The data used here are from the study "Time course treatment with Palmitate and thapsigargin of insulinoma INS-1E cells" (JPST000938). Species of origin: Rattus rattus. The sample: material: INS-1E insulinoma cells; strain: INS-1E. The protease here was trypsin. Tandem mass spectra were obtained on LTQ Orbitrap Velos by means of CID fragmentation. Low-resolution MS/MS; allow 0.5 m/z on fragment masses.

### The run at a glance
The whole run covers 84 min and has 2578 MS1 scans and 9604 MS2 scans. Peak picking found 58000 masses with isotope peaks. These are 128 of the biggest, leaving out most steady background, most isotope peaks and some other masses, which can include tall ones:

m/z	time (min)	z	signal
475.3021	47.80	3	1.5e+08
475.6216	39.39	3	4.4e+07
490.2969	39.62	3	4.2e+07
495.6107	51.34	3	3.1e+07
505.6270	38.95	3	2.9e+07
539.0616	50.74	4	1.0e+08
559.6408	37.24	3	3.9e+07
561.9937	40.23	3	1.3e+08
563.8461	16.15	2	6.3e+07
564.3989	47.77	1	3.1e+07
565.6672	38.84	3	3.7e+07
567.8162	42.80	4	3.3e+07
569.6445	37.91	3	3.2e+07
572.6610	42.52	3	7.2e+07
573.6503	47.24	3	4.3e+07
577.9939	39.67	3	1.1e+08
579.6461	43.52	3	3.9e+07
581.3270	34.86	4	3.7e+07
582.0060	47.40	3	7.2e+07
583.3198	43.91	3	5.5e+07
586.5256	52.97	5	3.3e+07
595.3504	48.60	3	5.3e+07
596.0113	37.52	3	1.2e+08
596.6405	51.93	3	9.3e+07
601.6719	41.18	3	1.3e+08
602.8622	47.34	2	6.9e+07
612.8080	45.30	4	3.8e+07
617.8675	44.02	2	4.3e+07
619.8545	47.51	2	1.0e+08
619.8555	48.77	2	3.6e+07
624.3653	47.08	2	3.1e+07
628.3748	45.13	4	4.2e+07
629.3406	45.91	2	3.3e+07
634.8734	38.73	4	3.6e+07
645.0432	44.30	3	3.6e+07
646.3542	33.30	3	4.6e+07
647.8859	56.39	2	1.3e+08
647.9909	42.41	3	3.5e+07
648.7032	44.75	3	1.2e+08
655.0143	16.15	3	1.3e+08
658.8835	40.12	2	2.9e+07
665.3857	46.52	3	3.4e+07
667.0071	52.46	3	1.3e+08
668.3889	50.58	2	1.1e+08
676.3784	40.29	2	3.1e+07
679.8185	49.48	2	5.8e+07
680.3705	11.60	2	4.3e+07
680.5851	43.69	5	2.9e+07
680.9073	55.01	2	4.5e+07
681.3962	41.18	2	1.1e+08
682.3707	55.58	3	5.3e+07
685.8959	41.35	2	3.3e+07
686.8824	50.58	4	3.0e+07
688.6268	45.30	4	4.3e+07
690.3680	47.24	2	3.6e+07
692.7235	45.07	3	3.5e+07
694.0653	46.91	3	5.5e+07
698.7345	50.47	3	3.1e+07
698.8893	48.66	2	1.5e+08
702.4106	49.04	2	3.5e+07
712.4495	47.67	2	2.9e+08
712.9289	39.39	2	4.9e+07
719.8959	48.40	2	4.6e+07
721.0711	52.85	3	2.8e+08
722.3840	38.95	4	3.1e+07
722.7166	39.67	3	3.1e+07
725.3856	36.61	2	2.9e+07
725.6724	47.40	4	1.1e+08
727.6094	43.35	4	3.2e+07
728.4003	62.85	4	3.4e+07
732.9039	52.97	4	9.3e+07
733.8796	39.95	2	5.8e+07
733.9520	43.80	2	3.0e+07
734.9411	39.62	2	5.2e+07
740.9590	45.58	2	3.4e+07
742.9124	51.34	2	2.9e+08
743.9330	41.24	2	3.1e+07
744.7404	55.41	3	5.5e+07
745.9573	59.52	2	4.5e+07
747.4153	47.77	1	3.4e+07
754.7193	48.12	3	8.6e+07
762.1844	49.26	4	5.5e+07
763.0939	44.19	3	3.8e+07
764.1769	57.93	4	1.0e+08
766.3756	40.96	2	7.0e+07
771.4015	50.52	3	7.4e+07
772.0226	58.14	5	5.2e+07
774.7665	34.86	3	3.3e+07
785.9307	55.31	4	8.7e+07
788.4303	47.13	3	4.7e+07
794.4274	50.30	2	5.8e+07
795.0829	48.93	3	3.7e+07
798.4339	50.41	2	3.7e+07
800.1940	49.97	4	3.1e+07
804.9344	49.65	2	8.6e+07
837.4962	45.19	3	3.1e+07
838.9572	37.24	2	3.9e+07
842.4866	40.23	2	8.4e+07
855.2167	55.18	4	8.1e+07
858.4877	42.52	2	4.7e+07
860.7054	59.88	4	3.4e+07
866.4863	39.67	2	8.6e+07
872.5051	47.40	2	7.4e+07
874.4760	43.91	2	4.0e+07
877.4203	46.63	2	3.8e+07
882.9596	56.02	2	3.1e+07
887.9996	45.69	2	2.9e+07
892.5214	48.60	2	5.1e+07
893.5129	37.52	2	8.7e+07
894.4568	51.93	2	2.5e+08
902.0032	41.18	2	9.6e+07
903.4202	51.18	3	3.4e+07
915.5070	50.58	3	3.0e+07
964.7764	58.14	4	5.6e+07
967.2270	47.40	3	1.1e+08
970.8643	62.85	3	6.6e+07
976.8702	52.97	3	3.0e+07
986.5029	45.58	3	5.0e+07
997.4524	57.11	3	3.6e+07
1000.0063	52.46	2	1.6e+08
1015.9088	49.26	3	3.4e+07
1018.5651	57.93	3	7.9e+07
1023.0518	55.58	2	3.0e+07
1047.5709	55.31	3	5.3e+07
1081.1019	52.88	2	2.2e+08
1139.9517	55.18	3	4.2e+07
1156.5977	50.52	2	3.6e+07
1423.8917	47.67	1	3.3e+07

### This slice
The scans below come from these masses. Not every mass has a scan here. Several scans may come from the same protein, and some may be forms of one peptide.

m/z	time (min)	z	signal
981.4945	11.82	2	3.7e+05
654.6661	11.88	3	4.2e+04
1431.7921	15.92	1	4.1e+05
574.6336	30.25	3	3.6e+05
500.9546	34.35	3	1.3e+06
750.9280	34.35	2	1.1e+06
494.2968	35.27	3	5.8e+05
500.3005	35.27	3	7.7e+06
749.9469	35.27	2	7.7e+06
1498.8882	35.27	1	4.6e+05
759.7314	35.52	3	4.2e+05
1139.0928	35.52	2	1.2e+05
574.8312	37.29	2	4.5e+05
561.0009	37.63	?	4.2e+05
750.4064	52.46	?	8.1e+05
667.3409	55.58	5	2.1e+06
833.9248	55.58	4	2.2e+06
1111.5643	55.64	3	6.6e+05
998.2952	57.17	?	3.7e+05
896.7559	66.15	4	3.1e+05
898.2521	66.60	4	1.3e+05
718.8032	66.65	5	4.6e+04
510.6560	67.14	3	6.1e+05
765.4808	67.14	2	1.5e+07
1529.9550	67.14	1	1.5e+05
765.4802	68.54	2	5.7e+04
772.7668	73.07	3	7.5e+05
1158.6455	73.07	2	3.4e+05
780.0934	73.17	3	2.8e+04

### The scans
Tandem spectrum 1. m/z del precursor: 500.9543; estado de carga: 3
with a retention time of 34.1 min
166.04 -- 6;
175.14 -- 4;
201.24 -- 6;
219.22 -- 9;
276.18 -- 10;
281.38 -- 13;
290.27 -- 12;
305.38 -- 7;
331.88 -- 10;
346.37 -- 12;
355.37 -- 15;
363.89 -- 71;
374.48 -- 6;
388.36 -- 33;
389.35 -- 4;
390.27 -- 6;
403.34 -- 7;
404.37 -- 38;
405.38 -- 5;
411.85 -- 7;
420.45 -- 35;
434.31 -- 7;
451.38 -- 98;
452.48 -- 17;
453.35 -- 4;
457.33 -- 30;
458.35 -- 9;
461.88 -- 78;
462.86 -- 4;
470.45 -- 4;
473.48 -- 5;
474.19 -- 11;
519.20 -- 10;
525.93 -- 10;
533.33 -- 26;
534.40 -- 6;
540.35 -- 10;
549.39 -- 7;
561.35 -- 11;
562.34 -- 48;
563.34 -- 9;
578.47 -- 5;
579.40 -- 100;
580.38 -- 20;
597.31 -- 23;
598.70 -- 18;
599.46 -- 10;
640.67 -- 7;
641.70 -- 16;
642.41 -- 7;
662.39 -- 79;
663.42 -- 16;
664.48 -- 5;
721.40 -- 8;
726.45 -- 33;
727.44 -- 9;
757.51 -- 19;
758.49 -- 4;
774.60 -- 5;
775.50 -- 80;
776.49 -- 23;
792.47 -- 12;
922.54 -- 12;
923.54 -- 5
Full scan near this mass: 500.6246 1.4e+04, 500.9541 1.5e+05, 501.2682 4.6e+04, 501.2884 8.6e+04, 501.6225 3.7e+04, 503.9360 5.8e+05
Rank 1: [+304.2054]-VEEIM[+15.9949]QK[+304.2054]
Match probability: 0.99
From: Protein phosphatase 1B (Ppm1b, P35815, Rattus norvegicus)
Peak assignments: y2 (579.40) | y1 (451.38) | b4 (775.50) | b3 (662.39) | b5++ (461.88) | y3++ (363.89) | y2-NH3 (562.34) | b1 (404.37) | y4++ (420.45) | b4++ (388.36) | y3 (726.45) | b2 (533.33) | b4 isotope (776.49) | y2 isotope (580.38) | b4-H2O (757.51) | y1 isotope (452.48) | b3 isotope (663.42) | y2++ (290.27) | b5 (922.54) | y2-H2O (561.35) | b6++ (525.93) | y6-H2O++ (540.35) | b3++ (331.88) | y2-NH3 isotope (563.34) | y3 isotope (727.44) | y1-NH3 (434.31) | y6++ (549.39) | b2 isotope (534.40) | b1 isotope (405.38) | b5 isotope (923.54) | b4-H2O isotope (758.49)

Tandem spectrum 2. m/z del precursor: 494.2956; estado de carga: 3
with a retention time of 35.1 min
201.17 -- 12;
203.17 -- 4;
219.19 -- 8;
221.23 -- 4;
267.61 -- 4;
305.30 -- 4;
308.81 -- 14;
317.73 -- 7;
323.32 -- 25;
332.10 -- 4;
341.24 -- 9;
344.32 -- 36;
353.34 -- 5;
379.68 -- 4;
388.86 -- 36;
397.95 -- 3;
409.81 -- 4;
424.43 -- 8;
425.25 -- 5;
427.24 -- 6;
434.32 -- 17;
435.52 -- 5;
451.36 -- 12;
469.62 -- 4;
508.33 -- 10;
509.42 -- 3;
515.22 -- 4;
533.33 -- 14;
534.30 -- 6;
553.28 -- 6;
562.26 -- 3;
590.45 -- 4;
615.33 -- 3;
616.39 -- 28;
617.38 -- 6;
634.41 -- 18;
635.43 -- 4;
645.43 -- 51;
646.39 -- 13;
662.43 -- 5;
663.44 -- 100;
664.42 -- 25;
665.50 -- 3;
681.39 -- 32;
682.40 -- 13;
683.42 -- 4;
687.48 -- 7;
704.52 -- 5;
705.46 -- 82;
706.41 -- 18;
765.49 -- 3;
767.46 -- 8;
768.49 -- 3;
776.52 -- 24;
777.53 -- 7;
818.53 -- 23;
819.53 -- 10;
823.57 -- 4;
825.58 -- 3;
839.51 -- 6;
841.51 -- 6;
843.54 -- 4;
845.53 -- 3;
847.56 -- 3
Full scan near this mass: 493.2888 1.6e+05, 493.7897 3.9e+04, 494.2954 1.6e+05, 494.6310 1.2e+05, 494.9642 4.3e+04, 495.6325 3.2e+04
Rank 1: [+304.2054]-EVTAIET[-18.0106]K[+304.2054]
Match probability: 0.85
Also possible: another sequence or form - 0.15
From: Structural maintenance of chromosomes protein 1A (Smc1a, Q9Z1M9, Rattus norvegicus)
Peak assignments: y3 (663.44) | b4 (705.46) | y3-H2O (645.43) | b4-H2O++ (344.32) | y4++ (388.86) | b3-H2O (616.39) | y3 isotope (664.42) | y4 (776.52) | b5 (818.53) | b3 (634.41) | b4 isotope (706.41) | b1 (434.32) | b2 (533.33) | y1 (451.36) | b5 isotope (819.53) | y5++ (424.43) | b4-H2O (687.48) | y4 isotope (777.53) | b3-H2O isotope (617.38) | b5++ (409.81) | b3 isotope (635.43) | y5 (847.56)

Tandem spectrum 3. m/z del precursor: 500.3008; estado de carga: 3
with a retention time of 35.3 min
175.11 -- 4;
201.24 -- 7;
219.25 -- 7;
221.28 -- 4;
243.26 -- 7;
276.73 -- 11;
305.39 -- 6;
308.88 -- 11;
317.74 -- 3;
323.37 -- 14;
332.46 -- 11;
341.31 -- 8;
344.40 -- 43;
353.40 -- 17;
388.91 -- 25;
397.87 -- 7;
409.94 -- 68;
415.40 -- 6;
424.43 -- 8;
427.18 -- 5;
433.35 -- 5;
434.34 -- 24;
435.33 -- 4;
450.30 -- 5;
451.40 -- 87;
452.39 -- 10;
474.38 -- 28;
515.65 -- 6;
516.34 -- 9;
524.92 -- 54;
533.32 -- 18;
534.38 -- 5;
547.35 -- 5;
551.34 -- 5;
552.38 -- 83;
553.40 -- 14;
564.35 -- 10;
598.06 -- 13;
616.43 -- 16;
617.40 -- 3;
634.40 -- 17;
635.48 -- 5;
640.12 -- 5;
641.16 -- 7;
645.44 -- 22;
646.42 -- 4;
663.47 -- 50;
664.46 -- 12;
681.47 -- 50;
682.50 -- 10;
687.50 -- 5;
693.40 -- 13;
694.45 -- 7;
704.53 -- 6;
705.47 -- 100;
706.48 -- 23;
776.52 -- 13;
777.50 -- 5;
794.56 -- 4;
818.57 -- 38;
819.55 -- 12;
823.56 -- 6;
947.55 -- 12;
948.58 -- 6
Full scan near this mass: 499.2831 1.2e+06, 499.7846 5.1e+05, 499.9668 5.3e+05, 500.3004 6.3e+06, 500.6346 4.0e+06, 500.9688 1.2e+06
Compared with scan 2, the neutral mass is about 18.02 Da heavier. Recurring here: that scan's b1, b3, b4, b5, b5++ and y1. Moved by the same mass, divided by the ion's charge: that scan's y3 to 681.47, y4 to 794.56, y4++ to 397.87.
Rank 1: [+304.2054]-EVTAIETK[+304.2054]
Match probability: 0.99
From: Structural maintenance of chromosomes protein 1A (Smc1a, Q9Z1M9, Rattus norvegicus)
Peak assignments: b4 (705.47) | y1 (451.40) | y2 (552.38) | b5++ (409.94) | b7++ (524.92) | y3-H2O (663.47) | y3 (681.47) | b4-H2O++ (344.40) | b5 (818.57) | b6++ (474.38) | y4-H2O++ (388.91) | b1 (434.34) | b4 isotope (706.48) | b2 or y7++ (533.32) | b3 (634.40) | b4++ (353.40) | b3-H2O (616.43) | y2 isotope (553.40) | y4-H2O (776.52) | b5 isotope (819.55) | b6 (947.55) | y2++ (276.73) | y1 isotope (452.39) | y3 isotope (682.50) | y5-H2O++ (424.43) | y3++ (341.31) | y4++ (397.87) | b3 isotope (635.48) | b4-H2O (687.50) | y4 (794.56) | b1 isotope (435.33) | b3-H2O isotope (617.40)

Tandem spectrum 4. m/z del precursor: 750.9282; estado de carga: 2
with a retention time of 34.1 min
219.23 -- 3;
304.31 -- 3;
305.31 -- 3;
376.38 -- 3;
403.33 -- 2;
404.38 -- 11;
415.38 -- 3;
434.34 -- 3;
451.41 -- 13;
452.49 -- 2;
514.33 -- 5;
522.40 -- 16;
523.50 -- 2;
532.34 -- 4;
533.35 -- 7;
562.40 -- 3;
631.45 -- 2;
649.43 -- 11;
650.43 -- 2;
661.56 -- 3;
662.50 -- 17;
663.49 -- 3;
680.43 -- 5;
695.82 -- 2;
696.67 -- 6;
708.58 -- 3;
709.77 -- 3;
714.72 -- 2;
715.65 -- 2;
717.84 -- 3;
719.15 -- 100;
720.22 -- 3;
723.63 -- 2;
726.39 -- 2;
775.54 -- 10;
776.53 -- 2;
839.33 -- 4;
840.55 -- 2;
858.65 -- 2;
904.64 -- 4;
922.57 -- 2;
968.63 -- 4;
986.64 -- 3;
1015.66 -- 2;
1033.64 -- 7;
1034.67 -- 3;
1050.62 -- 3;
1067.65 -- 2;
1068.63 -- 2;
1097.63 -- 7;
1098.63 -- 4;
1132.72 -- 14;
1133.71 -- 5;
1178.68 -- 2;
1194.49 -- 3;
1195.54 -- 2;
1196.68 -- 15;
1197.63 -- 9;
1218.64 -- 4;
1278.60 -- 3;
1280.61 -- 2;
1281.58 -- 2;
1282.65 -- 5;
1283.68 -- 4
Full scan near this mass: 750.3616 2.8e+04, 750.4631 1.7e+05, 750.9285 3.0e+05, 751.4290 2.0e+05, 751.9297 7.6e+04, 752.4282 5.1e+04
Same neutral mass as scan 1, in a different charge state and at about the same time. Shared peaks include scan 1's b1, b2, b3, b4, b5, y1 and y3.
Rank 1: [+304.2054]-VEEIM[+15.9949]QK[+304.2054]
Match probability: 0.99
From: Protein phosphatase 1B (Ppm1b, P35815, Rattus norvegicus)
Peak assignments: b3 (662.50) | y1 (451.41) | b1 (404.38) | b4 (775.54) | b6-NH3 (1033.64) | y6 (1097.63) | b2 (533.35) | b5-H2O (904.64) | y5 (968.63) | y6 isotope (1098.63) | a1 (376.38) | b6 (1050.62) | y1-NH3 (434.34) | b3 isotope (663.49) | b6-NH3 isotope (1034.67) | y2-NH3 (562.40) | y3-H2O (708.58) | y3 (726.39) | b5 (922.57) | b4 isotope (776.53) | y1 isotope (452.49)

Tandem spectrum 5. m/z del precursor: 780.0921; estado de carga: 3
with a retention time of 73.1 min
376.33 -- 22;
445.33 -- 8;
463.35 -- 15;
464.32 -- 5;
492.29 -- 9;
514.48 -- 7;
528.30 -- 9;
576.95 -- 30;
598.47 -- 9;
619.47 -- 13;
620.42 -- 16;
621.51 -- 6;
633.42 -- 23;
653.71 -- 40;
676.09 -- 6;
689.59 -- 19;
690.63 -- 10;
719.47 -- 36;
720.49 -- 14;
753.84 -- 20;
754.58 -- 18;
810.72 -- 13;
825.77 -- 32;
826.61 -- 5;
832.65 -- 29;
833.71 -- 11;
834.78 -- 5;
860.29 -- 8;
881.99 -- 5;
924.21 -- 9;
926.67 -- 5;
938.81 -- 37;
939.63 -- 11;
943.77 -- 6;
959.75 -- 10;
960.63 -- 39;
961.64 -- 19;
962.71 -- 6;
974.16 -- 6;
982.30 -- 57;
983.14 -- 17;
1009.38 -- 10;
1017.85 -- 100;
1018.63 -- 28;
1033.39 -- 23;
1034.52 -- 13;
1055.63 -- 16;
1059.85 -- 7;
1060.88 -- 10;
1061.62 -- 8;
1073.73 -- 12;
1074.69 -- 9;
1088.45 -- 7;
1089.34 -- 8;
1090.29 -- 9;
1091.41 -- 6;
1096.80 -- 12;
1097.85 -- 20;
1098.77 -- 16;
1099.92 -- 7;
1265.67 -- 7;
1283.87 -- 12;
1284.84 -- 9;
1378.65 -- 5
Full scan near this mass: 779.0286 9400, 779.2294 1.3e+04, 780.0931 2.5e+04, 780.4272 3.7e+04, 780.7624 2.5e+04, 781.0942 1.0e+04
Rank 1: [+304.2054]-ASPESQEPLIQLVQAFVR + a sodium ion in place of a proton (+21.982 Da) (site open)
Match probability: 0.90
From: Nucleoporin NUP188 (Nup188, F1LRC6, Rattus norvegicus)
Peak assignments: y17++ (982.30) | y8 (960.63) | y16++ (938.81) | y6 (719.47) | y14++ (825.77) | b8++ (576.95) | y7 (832.65) | b16++ (1033.39) | b9++ (633.42) | b1 (376.33) | b11++ (753.84) | y8 isotope (961.64) | y5 (620.42) | b7 (1055.63) | b2 (463.35) | y6 isotope (720.49) | b12++ (810.72) | y9 (1073.73) | y11 (1283.87) | y7 isotope (833.71) | b15++ (959.75) | y9 isotope (1074.69) | b14++ (924.21) | y11 isotope (1284.84) | y4 (492.29) | b13++ (860.29) | b2-H2O (445.33) | b9 (1265.67) | y5 isotope (621.51) | b2 isotope (464.32) | b10 (1378.65)

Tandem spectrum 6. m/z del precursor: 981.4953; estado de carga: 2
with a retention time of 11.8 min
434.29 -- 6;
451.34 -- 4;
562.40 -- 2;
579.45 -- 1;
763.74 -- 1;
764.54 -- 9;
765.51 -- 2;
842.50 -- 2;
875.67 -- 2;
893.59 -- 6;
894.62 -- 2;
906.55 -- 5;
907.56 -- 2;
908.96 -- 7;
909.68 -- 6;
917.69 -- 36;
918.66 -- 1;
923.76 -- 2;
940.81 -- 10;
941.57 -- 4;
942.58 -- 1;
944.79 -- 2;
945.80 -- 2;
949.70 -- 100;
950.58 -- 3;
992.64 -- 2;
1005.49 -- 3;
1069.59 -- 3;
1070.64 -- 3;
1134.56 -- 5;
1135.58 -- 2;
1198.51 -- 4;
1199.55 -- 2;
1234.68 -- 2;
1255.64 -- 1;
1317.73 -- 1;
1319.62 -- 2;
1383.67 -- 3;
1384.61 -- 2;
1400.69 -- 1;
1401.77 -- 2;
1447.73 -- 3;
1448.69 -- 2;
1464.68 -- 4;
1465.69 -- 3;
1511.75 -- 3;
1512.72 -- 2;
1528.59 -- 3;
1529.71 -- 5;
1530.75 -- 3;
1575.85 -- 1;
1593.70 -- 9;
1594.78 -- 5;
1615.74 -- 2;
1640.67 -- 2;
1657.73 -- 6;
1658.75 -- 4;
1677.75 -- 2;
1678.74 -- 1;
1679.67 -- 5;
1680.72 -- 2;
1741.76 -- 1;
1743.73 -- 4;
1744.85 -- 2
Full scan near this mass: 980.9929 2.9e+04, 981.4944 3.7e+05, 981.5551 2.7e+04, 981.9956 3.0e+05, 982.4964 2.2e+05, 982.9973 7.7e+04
Rank 1: [+304.2054]-EM[+15.9949]M[+15.9949]NQVEGQQK[+304.2054]
Match probability: 0.90
From: Oxysterol-binding protein (Osbpl10, F1LWM8, Rattus norvegicus)
Peak assignments: y4 (764.54) | y5 (893.59) | b7 (1198.51) | y1 (451.34) | b6 (1069.59) | b9 (1383.67) | y6 (992.64) | y4 isotope (765.51) | b4 (842.50) | y2-NH3 (562.40) | y8 (1234.68) | b7 isotope (1199.55) | y5 isotope (894.62) | b9 isotope (1384.61) | y2 (579.45) | b8 (1255.64)

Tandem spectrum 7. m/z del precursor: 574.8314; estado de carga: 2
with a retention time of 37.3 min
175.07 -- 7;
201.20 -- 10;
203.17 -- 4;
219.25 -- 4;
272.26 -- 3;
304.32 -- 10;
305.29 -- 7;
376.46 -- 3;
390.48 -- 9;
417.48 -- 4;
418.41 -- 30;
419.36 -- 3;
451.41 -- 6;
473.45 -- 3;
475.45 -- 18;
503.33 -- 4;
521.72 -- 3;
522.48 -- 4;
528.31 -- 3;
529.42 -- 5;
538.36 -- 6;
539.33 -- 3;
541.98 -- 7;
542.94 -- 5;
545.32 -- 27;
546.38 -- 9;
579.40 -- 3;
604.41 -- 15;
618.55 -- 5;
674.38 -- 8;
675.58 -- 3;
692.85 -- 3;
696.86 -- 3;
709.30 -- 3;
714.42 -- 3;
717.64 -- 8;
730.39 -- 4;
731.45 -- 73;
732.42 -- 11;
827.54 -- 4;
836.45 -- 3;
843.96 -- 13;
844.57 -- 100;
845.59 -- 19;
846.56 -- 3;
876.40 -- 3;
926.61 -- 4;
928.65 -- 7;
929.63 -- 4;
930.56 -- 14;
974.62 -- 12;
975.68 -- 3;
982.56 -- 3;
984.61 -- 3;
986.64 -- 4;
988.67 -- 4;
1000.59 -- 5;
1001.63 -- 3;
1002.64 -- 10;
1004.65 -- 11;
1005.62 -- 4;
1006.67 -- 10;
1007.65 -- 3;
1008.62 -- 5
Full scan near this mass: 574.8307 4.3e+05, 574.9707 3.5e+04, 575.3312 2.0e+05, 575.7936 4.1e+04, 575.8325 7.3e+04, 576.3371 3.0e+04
Rank 1: [+304.2054]-LGELQER
Match probability: 0.95
From: Golgin subfamily A member 2 (Golga2, Q62839, Rattus norvegicus) (or a close relative)
Peak assignments: y6 (731.45) | b1 (418.41) | y4 (545.32) | b5 (845.59) | b2 (475.45) | b3 (604.41) | b6 (974.62) | y6 isotope (732.42) | y2 (304.32) | y4 isotope (546.38) | a1 (390.48) | y5 (674.38) | b4 (717.64) | b5-H2O (827.54) | y5 isotope (675.58) | y4-NH3 (528.31) | y6-NH3 (714.42) | b5 isotope (846.56) | b6 isotope (975.68) | b1 isotope (419.36)

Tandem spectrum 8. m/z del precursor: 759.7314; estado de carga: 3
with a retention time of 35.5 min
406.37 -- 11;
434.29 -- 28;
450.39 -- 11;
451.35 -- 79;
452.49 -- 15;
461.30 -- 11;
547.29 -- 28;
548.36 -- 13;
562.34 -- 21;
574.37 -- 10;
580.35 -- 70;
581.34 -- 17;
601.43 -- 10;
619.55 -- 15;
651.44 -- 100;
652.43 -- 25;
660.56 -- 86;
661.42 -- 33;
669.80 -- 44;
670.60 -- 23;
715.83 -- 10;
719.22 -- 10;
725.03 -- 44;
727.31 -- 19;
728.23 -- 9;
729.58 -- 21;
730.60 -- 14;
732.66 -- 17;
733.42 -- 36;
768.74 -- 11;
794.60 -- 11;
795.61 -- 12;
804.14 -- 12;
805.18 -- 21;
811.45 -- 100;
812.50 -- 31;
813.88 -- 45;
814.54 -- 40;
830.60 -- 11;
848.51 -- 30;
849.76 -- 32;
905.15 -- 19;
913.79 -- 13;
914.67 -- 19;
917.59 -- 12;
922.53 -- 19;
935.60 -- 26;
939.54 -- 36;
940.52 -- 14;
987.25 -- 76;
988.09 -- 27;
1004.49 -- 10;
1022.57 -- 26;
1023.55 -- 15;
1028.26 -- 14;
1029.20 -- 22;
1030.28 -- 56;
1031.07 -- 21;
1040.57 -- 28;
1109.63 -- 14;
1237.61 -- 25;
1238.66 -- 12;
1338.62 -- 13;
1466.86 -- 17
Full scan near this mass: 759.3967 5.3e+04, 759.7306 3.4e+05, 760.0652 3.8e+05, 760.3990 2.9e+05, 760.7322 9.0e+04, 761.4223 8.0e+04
Rank 1: [+304.2054]-ELLSTSSSQTQC[+57.0215]AEK[+304.2054]
Match probability: 0.99
From: WD repeat-containing protein 91 (Wdr91, B2RYI0, Rattus norvegicus)
Peak assignments: y3 (651.44) | y4 (811.45) | b3 (660.56) | y1 (451.35) | y2 (580.35) | b12++ (813.88) | b10++ (669.80) | b11-H2O++ (725.03) | y5 (939.54) | b3 isotope (661.42) | b13++ (849.76) | y4 isotope (812.50) | b5 (848.51) | b2 (547.29) | b1 (434.29) | y6 (1040.57) | b6 (935.60) | b7 (1022.57) | y3 isotope (652.43) | b9 or y8-H2O (1237.61) | y2-H2O (562.34) | b14-H2O++ (905.15) | y14++ or y5-NH3 (922.53) | b11 (1466.86) | y2 isotope (581.34) | b9++ or y8-H2O++ (619.55) | y1 isotope (452.49) | b8 (1109.63) | y5 isotope (940.52) | b10 (1338.62) | b2 isotope (548.36) | b6-H2O (917.59) | b5-H2O (830.60) | y4++ or a1 (406.37)

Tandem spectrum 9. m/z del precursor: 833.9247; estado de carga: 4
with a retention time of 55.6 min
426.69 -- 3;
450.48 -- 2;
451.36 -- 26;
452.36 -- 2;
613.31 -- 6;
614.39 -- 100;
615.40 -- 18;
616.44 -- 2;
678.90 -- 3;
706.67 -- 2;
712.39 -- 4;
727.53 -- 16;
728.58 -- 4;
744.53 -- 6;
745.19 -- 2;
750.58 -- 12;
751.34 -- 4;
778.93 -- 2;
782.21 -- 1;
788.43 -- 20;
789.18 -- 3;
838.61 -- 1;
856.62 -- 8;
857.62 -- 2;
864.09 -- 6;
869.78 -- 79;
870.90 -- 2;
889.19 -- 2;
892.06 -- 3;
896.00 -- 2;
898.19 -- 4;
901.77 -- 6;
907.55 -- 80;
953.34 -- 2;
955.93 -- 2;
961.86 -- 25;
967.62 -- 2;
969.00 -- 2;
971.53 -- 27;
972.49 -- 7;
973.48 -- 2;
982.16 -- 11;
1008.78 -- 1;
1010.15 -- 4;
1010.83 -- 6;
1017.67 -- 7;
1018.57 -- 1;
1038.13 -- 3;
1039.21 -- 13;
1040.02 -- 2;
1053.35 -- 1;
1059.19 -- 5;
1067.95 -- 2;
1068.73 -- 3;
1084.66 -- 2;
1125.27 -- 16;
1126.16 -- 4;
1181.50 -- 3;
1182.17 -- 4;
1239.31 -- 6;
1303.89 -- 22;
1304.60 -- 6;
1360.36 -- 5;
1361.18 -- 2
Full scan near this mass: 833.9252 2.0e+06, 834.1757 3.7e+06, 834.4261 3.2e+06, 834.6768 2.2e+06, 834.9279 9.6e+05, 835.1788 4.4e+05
Rank 1: [+304.2054]-ERFDRFNAC[+57.0215]FESVATNIDEIYK[+304.2054]
Match probability: 0.99
From: Structural maintenance of chromosomes protein 1A (Smc1a, Q9Z1M9, Rattus norvegicus)
Peak assignments: y2 (614.39) | b20+++ (907.55) | b19+++ (869.78) | y5 (971.53) | y1 (451.36) | b19++ (1303.89) | b17+++ (788.43) | y2 isotope (615.40) | b16++ (1125.27) | y3 (727.53) | b16+++ (750.58) | b13++ (982.16) | y4 (856.62) | y5 isotope (972.49) | b14++ (1017.67) | b18++ (1239.31) | b20++ (1360.36) | y3 isotope (728.58) | b11++ (889.19) | y1 isotope (452.36) | y4 isotope (857.62) | y6 (1084.66)

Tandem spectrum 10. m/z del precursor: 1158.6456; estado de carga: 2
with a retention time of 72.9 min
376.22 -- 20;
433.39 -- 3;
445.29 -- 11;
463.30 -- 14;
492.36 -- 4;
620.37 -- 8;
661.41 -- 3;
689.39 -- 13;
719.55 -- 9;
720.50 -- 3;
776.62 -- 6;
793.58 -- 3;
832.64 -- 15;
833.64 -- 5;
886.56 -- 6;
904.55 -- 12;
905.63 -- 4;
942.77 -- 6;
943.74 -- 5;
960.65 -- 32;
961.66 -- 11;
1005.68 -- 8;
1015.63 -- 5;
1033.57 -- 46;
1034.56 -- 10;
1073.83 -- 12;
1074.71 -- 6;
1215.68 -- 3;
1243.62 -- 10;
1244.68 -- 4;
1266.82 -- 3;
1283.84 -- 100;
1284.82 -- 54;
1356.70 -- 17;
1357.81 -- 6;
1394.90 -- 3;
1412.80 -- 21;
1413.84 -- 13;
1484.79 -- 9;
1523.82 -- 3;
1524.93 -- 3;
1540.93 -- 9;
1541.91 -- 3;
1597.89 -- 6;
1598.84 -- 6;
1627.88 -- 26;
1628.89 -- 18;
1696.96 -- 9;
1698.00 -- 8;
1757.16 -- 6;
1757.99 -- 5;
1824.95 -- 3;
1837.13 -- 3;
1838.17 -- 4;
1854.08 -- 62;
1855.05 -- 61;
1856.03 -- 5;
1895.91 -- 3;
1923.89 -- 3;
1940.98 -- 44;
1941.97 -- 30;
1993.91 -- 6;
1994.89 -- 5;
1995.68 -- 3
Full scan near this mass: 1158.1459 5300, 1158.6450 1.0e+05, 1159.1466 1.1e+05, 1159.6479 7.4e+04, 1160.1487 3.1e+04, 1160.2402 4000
Against scan 5, the neutral mass is about 21.98 Da lighter. Recurring here: scan 5's b2, y4, y5, y6, y7, y8, y9 and y11. Shifted by that mass: scan 5's b7 to 1033.57, b9 to 1243.62, b10 to 1356.70.
Rank 1: [+304.2054]-ASPESQEPLIQLVQAFVR
Match probability: 0.99
From: Nucleoporin NUP188 (Nup188, F1LRC6, Rattus norvegicus)
Peak assignments: y11 (1283.84) | y16 (1854.08) | y16 isotope (1855.05) | y11 isotope (1284.82) | b7 (1033.57) | y17 (1940.98) | y8 (960.65) | y17 isotope (1941.97) | y14 (1627.88) | y12 (1412.80) | b1 (376.22) | y14 isotope (1628.89) | b10 (1356.70) | y7 (832.64) | b2 (463.30) | b4 (689.39) | y12 isotope (1413.84) | y9 (1073.83) | b6 (904.55) | b2-H2O (445.29) | y8 isotope (961.66) | b7 isotope (1034.56) | b9 (1243.62) | y13 (1540.93) | y6 (719.55) | b13 (1696.96) | b11 (1484.79) | y5 (620.37) | a7 (1005.68) | b13 isotope (1698.00) | b12 (1597.89) | b5 (776.62) | y8-H2O (942.77) | b6-H2O (886.56) | y15 (1757.16) | b12 isotope (1598.84) | y9 isotope (1074.71) | b10 isotope (1357.81) | b7-H2O (1015.63) | y7 isotope (833.64) | y15 isotope (1757.99) | y16-NH3 isotope (1838.17) | y4 (492.36) | b6 isotope (905.63) | b9 isotope (1244.68) | b15 (1895.91) | y12-H2O (1394.90) | y16-NH3 (1837.13) | a4 (661.41) | b14 (1824.95) | a9 (1215.68) | y13-NH3 isotope (1524.93) | y13-NH3 (1523.82) | y11-NH3 (1266.82) | y6 isotope (720.50) | y13 isotope (1541.91)

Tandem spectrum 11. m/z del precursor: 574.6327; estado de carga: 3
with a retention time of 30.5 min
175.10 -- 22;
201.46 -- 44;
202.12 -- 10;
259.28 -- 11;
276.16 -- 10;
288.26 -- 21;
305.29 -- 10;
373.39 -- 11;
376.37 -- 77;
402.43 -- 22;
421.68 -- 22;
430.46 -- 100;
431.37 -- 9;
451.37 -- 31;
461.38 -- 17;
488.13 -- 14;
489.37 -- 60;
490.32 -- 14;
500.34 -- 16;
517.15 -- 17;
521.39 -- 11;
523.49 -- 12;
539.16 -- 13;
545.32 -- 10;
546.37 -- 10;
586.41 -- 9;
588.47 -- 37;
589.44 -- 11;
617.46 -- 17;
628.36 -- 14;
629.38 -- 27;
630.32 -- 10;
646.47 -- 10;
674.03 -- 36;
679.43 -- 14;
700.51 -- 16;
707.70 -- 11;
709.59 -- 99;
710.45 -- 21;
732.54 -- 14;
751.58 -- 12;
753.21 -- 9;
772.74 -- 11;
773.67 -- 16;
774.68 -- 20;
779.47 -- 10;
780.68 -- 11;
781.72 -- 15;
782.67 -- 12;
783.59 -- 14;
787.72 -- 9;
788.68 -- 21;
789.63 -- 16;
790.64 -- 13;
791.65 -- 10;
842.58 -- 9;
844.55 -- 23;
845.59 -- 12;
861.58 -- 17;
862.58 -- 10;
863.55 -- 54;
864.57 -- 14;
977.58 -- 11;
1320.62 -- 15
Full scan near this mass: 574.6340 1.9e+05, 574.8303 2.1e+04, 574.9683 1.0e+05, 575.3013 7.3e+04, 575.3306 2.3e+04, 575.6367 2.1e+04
Rank 1: [+304.2054]-ALVC[+57.0215]DNVEDARR
Match probability: 0.99
From: Structural maintenance of chromosomes protein 1A (Smc1a, Q9Z1M9, Rattus norvegicus)
Peak assignments: y7++ (430.46) | b1 (376.37) | b2 or b6++ (489.37) | b5 (863.55) | b3 (588.47) | y11++ (674.03) | y5-NH3 (629.38) | y3 (402.43) | y1 (175.10) | b11++ (774.68) | a2 (461.38) | y4 (517.15) | y10++ (617.46) | y4-NH3 (500.34) | b9 (1320.62) | y8++ (488.13) | b5 isotope (864.57) | y5-H2O (628.36) | b7++ (539.16) | b6 (977.58) | b3 isotope (589.44) | y4++ (259.28) | y6++ (373.39) | y5-NH3 isotope (630.32) | y5 (646.47)

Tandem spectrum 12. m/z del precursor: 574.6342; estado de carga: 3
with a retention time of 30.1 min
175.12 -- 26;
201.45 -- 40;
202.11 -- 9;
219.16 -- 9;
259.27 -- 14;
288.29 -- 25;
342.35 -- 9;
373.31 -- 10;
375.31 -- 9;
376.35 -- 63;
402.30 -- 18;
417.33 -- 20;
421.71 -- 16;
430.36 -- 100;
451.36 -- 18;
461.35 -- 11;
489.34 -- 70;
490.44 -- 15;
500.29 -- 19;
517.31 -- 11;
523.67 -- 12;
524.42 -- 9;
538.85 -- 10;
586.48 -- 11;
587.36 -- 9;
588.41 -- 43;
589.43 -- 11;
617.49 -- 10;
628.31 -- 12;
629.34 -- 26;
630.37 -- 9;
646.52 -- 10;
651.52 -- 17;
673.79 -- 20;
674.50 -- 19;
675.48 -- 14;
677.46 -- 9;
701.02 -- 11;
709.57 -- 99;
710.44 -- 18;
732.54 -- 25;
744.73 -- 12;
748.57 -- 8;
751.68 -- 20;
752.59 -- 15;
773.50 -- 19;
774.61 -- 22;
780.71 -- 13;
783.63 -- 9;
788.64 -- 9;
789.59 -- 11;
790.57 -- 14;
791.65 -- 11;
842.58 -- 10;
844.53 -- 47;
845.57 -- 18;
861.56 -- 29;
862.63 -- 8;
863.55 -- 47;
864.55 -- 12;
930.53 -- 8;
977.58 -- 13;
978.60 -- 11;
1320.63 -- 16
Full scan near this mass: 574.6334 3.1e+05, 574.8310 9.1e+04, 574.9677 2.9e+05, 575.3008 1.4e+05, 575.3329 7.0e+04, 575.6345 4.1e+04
Same precursor as scan 11 and at about the same time. The peaks in common include that scan's y1, y3, y4, y4++, y6++, y7++, y10++ and y11++.
Rank 1: [+304.2054]-ALVC[+57.0215]DNVEDARR
Match probability: 0.99
From: Structural maintenance of chromosomes protein 1A (Smc1a, Q9Z1M9, Rattus norvegicus)
Peak assignments: y7++ (430.36) | b2 or b6++ (489.34) | b1 (376.35) | b5 (863.55) | b3 (588.41) | y5-NH3 (629.34) | y1 (175.12) | b11++ (774.61) | y11++ (673.79) | y4-NH3 (500.29) | y3 (402.30) | b9 (1320.63) | y4++ (259.27) | b6 (977.58) | y5-H2O (628.31) | b5 isotope (864.55) | a2 (461.35) | y4 (517.31) | b3 isotope (589.43) | y6++ (373.31) | b7++ (538.85) | y10++ (617.49) | y5-NH3 isotope (630.37) | b4 (748.57)

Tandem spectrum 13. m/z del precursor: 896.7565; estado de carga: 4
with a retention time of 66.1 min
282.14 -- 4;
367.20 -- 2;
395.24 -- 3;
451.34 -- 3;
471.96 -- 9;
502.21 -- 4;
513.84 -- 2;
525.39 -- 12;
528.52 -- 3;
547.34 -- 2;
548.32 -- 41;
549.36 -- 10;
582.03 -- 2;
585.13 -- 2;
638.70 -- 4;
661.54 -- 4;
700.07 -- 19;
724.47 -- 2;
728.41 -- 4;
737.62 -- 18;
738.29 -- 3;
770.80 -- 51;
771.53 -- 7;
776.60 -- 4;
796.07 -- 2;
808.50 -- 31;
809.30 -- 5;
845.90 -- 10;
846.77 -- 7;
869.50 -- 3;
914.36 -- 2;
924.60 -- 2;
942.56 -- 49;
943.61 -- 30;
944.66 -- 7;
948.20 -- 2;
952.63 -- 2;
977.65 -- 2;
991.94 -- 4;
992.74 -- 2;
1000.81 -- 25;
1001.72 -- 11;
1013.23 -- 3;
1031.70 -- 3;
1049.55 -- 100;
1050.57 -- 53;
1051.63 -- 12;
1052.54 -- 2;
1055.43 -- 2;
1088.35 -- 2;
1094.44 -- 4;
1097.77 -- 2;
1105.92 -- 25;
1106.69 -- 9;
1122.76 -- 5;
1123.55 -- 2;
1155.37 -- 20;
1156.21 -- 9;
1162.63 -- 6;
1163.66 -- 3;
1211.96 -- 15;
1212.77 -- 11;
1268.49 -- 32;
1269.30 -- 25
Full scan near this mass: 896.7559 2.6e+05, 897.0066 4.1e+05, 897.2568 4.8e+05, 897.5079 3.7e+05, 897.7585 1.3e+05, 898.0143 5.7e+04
Rank 1: [+304.2054]-LEAPVLVAAPHSTFFDPIVLLP[+15.9949]C[+57.0215]DLPK[+304.2054]
Match probability: 0.75
Also possible: another sequence or form - 0.25
From: 1-acylglycerol-3-phosphate O-acyltransferase 7 (Lysophosphatidic acid acyltransferase, eta) (Predicted) (Lpcat4, A6HP43, Rattus norvegicus), if the peptide is right
Peak assignments: y6 (1049.55) | y6 isotope (1050.57) | y2 (548.32) | b21++ (1268.49) | b18++ (1105.92) | b16++ (1000.81) | b19++ (1155.37) | b20++ (1211.96) | y6++ (525.39) | y2 isotope (549.36) | y7 (1162.63) | y4 (776.60) | y3 (661.54) | y1 (451.34) | y6-H2O (1031.70) | y7 isotope (1163.66) | b14++ (869.50) | y7++ (582.03) | b8 (1097.77) | b13++ (796.07) | b2 (547.34)

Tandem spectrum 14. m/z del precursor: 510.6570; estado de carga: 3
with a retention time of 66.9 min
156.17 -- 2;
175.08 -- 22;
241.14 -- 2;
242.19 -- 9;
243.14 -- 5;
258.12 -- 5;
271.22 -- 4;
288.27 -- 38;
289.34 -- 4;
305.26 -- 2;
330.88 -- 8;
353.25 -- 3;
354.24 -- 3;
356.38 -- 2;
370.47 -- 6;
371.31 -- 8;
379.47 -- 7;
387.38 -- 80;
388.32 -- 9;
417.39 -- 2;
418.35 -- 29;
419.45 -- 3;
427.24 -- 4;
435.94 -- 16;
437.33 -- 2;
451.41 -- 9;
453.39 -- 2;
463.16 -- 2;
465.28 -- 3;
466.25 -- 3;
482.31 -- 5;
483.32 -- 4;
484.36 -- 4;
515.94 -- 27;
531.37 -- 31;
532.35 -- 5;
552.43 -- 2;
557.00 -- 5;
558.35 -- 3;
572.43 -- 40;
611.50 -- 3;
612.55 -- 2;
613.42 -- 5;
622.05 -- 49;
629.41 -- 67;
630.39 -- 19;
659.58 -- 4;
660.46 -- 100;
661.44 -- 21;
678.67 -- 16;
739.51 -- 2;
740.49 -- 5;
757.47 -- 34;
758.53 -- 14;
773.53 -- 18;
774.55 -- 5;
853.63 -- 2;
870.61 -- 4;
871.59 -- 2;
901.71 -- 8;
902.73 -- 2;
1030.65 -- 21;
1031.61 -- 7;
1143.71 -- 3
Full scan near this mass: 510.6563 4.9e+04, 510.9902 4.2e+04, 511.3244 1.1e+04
Rank 1: [+304.2054]-LLELQELVLR
Match probability: 0.99
From: Golgin subfamily A member 2 (Golga2, Q62839, Rattus norvegicus)
Peak assignments: b3 (660.46) | y3 (387.38) | y5 (629.41) | b8++ (622.05) | b7++ (572.43) | y2 (288.27) | y6 (757.47) | b2 (531.37) | b1 (418.35) | b6++ (515.94) | y1 (175.08) | b3 isotope (661.44) | b6 (1030.65) | y5 isotope (630.39) | b4 (773.53) | b9++ (678.67) | y7++ (435.94) | y6 isotope (758.53) | y3 isotope (388.32) | b5++ (451.41) | b5 (901.71) | y6++ (379.47) | b6 isotope (1031.61) | b2 isotope (532.35) | y9++ (557.00) | y6-NH3 (740.49) | b4 isotope (774.55) | y2-NH3 (271.22) | y7 (870.61) | b1 isotope (419.45) | b7 (1143.71) | b5 isotope (902.73) | y6-H2O (739.51) | y7 isotope (871.59)

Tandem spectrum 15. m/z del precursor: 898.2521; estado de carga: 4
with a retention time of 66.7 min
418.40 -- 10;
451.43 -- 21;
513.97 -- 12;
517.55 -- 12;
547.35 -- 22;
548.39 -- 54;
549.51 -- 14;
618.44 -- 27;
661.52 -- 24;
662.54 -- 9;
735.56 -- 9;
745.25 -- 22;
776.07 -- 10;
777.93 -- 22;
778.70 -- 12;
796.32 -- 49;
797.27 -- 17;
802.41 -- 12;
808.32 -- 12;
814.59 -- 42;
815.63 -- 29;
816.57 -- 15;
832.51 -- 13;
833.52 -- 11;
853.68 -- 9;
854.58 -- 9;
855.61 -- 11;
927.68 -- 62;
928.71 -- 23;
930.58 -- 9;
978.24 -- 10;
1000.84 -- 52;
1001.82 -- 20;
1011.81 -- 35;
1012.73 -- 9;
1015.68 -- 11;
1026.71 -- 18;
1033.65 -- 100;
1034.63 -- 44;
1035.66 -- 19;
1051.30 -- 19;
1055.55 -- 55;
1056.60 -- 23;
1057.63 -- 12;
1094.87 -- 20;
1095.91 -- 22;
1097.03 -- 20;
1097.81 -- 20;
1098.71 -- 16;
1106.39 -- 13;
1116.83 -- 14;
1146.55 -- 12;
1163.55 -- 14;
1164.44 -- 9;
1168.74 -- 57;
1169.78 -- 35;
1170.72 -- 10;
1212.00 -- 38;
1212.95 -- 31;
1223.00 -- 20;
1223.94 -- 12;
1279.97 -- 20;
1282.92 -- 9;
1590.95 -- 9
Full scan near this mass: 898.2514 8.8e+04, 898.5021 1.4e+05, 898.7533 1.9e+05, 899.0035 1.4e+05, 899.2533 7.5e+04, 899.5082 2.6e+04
Rank 1: [+304.2054]-LEAPVLVAAPHSTFFDPIVLLPC[+57.0215]DLPK[+304.2054] plus a sodium ion in place of a proton (+21.982 Da), site not determined
Match probability: 0.90
From: 1-acylglycerol-3-phosphate O-acyltransferase 7 (Lysophosphatidic acid acyltransferase, eta) (Predicted) (Lpcat4, A6HP43, Rattus norvegicus)
Peak assignments: y6 (1033.65) | b6 (927.68) | b9 (1168.74) | y2 (548.39) | y14++ (1000.84) | b13++ (796.32) | y6 isotope (1034.63) | b5 (814.59) | y18++ (1212.00) | b9 isotope (1169.78) | b16++ (1011.81) | b3 (618.44) | y3 (661.52) | b6 isotope (928.71) | b2 (547.35) | y1 (451.43) | b20++ (1223.00) | y16++ (1094.87) | y15++ or b17-H2O++ (1051.30) | b7 (1026.71) | y2 isotope (549.51) | b18++ (1116.83) | y17++ (1163.55) | y6++ (517.55) | y18+++ (808.32) | y20+++ (855.61) | y6-H2O or y25+++ (1015.68) | b1 (418.40) | y12++ (853.68) | b13 (1590.95) | y20++ (1282.92) | y3 isotope (662.54)

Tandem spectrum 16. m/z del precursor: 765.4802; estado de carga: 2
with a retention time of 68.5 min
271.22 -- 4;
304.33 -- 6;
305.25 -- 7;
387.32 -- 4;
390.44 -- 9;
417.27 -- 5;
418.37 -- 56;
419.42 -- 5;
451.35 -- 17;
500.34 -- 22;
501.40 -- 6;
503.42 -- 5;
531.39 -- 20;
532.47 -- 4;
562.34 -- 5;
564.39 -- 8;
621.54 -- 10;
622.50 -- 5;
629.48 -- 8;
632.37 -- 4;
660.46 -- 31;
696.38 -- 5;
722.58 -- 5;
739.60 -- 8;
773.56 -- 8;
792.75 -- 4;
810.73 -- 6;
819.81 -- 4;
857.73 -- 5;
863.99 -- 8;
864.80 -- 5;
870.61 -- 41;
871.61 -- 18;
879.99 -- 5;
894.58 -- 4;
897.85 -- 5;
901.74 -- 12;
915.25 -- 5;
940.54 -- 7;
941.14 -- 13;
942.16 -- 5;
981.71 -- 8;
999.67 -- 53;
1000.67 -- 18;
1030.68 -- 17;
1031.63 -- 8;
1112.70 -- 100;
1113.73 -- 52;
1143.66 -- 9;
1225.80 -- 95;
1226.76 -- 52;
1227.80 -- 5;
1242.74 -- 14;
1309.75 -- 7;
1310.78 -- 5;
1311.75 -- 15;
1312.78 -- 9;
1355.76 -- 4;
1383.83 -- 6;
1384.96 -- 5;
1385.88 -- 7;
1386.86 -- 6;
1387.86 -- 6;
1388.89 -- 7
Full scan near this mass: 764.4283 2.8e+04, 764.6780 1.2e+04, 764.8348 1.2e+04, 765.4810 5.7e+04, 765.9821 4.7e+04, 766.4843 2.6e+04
The same neutral mass as scan 14, at another charge, but 2 min later. The peaks in common include that scan's b3, b4, b5, b6, b7, y3, y5 and y7.
Rank 1: [+304.2054]-LLELQELVLR
Match probability: 0.99
From: Golgin subfamily A member 2 (Golga2, Q62839, Rattus norvegicus)
Peak assignments: y9 (1112.70) | b8-NH3 (1225.80) | b1 (418.37) | y8 (999.67) | b8-NH3 isotope (1226.76) | y9 isotope (1113.73) | y7 (870.61) | b3 (660.46) | y4 (500.34) | b2 (531.39) | y8 isotope (1000.67) | y7 isotope (871.61) | b6 (1030.68) | b8 (1242.74) | b5 (901.74) | b7 (1143.66) | a1 (390.44) | y8-H2O (981.71) | y5 (629.48) | b6 isotope (1031.63) | b4 (773.56) | y6-H2O (739.60) | y4 isotope (501.40) | b1 isotope (419.42) | a2 (503.42) | y3 (387.32) | b9 (1355.76) | y2-NH3 (271.22) | b2 isotope (532.47)

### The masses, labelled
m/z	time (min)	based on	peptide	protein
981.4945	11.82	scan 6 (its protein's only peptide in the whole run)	[+304.2054]-EM[+15.9949]M[+15.9949]NQVEGQQK[+304.2054]	Osbpl10 (rests on one peptide)
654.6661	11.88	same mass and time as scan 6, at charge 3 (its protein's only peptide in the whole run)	[+304.2054]-EM[+15.9949]M[+15.9949]NQVEGQQK[+304.2054]	Osbpl10 (rests on one peptide)
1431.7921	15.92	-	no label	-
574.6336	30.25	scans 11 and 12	[+304.2054]-ALVC[+57.0215]DNVEDARR	Smc1a
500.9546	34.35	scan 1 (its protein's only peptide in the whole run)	[+304.2054]-VEEIM[+15.9949]QK[+304.2054]	Ppm1b (rests on one peptide)
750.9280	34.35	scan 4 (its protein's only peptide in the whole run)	[+304.2054]-VEEIM[+15.9949]QK[+304.2054]	Ppm1b (rests on one peptide)
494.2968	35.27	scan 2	[+304.2054]-EVTAIET[-18.0106]K[+304.2054]	Smc1a
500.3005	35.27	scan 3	[+304.2054]-EVTAIETK[+304.2054]	Smc1a
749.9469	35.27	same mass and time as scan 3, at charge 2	[+304.2054]-EVTAIETK[+304.2054]	Smc1a
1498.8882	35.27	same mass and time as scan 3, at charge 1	[+304.2054]-EVTAIETK[+304.2054]	Smc1a
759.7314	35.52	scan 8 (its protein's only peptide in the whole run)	[+304.2054]-ELLSTSSSQTQC[+57.0215]AEK[+304.2054]	Wdr91 (rests on one peptide)
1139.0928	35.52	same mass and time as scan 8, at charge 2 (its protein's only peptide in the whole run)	[+304.2054]-ELLSTSSSQTQC[+57.0215]AEK[+304.2054]	Wdr91 (rests on one peptide)
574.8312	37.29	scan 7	[+304.2054]-LGELQER	Golga2 (or a close relative)
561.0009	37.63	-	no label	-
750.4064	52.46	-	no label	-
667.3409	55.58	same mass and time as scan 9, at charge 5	[+304.2054]-ERFDRFNAC[+57.0215]FESVATNIDEIYK[+304.2054]	Smc1a
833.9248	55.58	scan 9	[+304.2054]-ERFDRFNAC[+57.0215]FESVATNIDEIYK[+304.2054]	Smc1a
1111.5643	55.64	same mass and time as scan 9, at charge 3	[+304.2054]-ERFDRFNAC[+57.0215]FESVATNIDEIYK[+304.2054]	Smc1a
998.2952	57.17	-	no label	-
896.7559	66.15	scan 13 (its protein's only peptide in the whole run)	[+304.2054]-LEAPVLVAAPHSTFFDPIVLLP[+15.9949]C[+57.0215]DLPK[+304.2054] (uncertain)	Lpcat4, if the peptide is right (rests on one peptide)
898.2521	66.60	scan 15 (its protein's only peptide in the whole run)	[+304.2054]-LEAPVLVAAPHSTFFDPIVLLPC[+57.0215]DLPK[+304.2054] plus a sodium ion in place of a proton (+21.982 Da), site not determined	Lpcat4 (rests on one peptide)
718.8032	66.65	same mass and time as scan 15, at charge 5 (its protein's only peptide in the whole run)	[+304.2054]-LEAPVLVAAPHSTFFDPIVLLPC[+57.0215]DLPK[+304.2054] with a sodium ion in place of a proton (+21.982 Da); the site is not settled	Lpcat4 (rests on one peptide)
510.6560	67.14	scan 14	[+304.2054]-LLELQELVLR	Golga2
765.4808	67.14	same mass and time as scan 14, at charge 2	[+304.2054]-LLELQELVLR	Golga2
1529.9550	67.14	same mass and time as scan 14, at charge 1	[+304.2054]-LLELQELVLR	Golga2
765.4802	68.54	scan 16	[+304.2054]-LLELQELVLR	Golga2
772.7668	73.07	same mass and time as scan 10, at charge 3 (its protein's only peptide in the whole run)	[+304.2054]-ASPESQEPLIQLVQAFVR	Nup188 (rests on one peptide)
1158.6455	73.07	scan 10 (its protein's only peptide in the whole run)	[+304.2054]-ASPESQEPLIQLVQAFVR	Nup188 (rests on one peptide)
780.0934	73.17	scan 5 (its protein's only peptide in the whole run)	[+304.2054]-ASPESQEPLIQLVQAFVR and a sodium ion in place of a proton (+21.982 Da), position not fixed by the fragments	Nup188 (rests on one peptide)

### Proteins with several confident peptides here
- Scans 2, 3, 9, 11 and 12: 3 peptides of Structural maintenance of chromosomes protein 1A (Smc1a, Q9Z1M9, Rattus norvegicus). These scans cover residues 616-627, 911-918 and 1065-1086 of its 1233 residues.
- Scans 7, 14 and 16: 2 peptides of Golgin subfamily A member 2 (Golga2, Q62839, Rattus norvegicus). These scans cover residues 584-590 and 878-887 of its 998 residues. 1 of the peptides could also come from a close relative.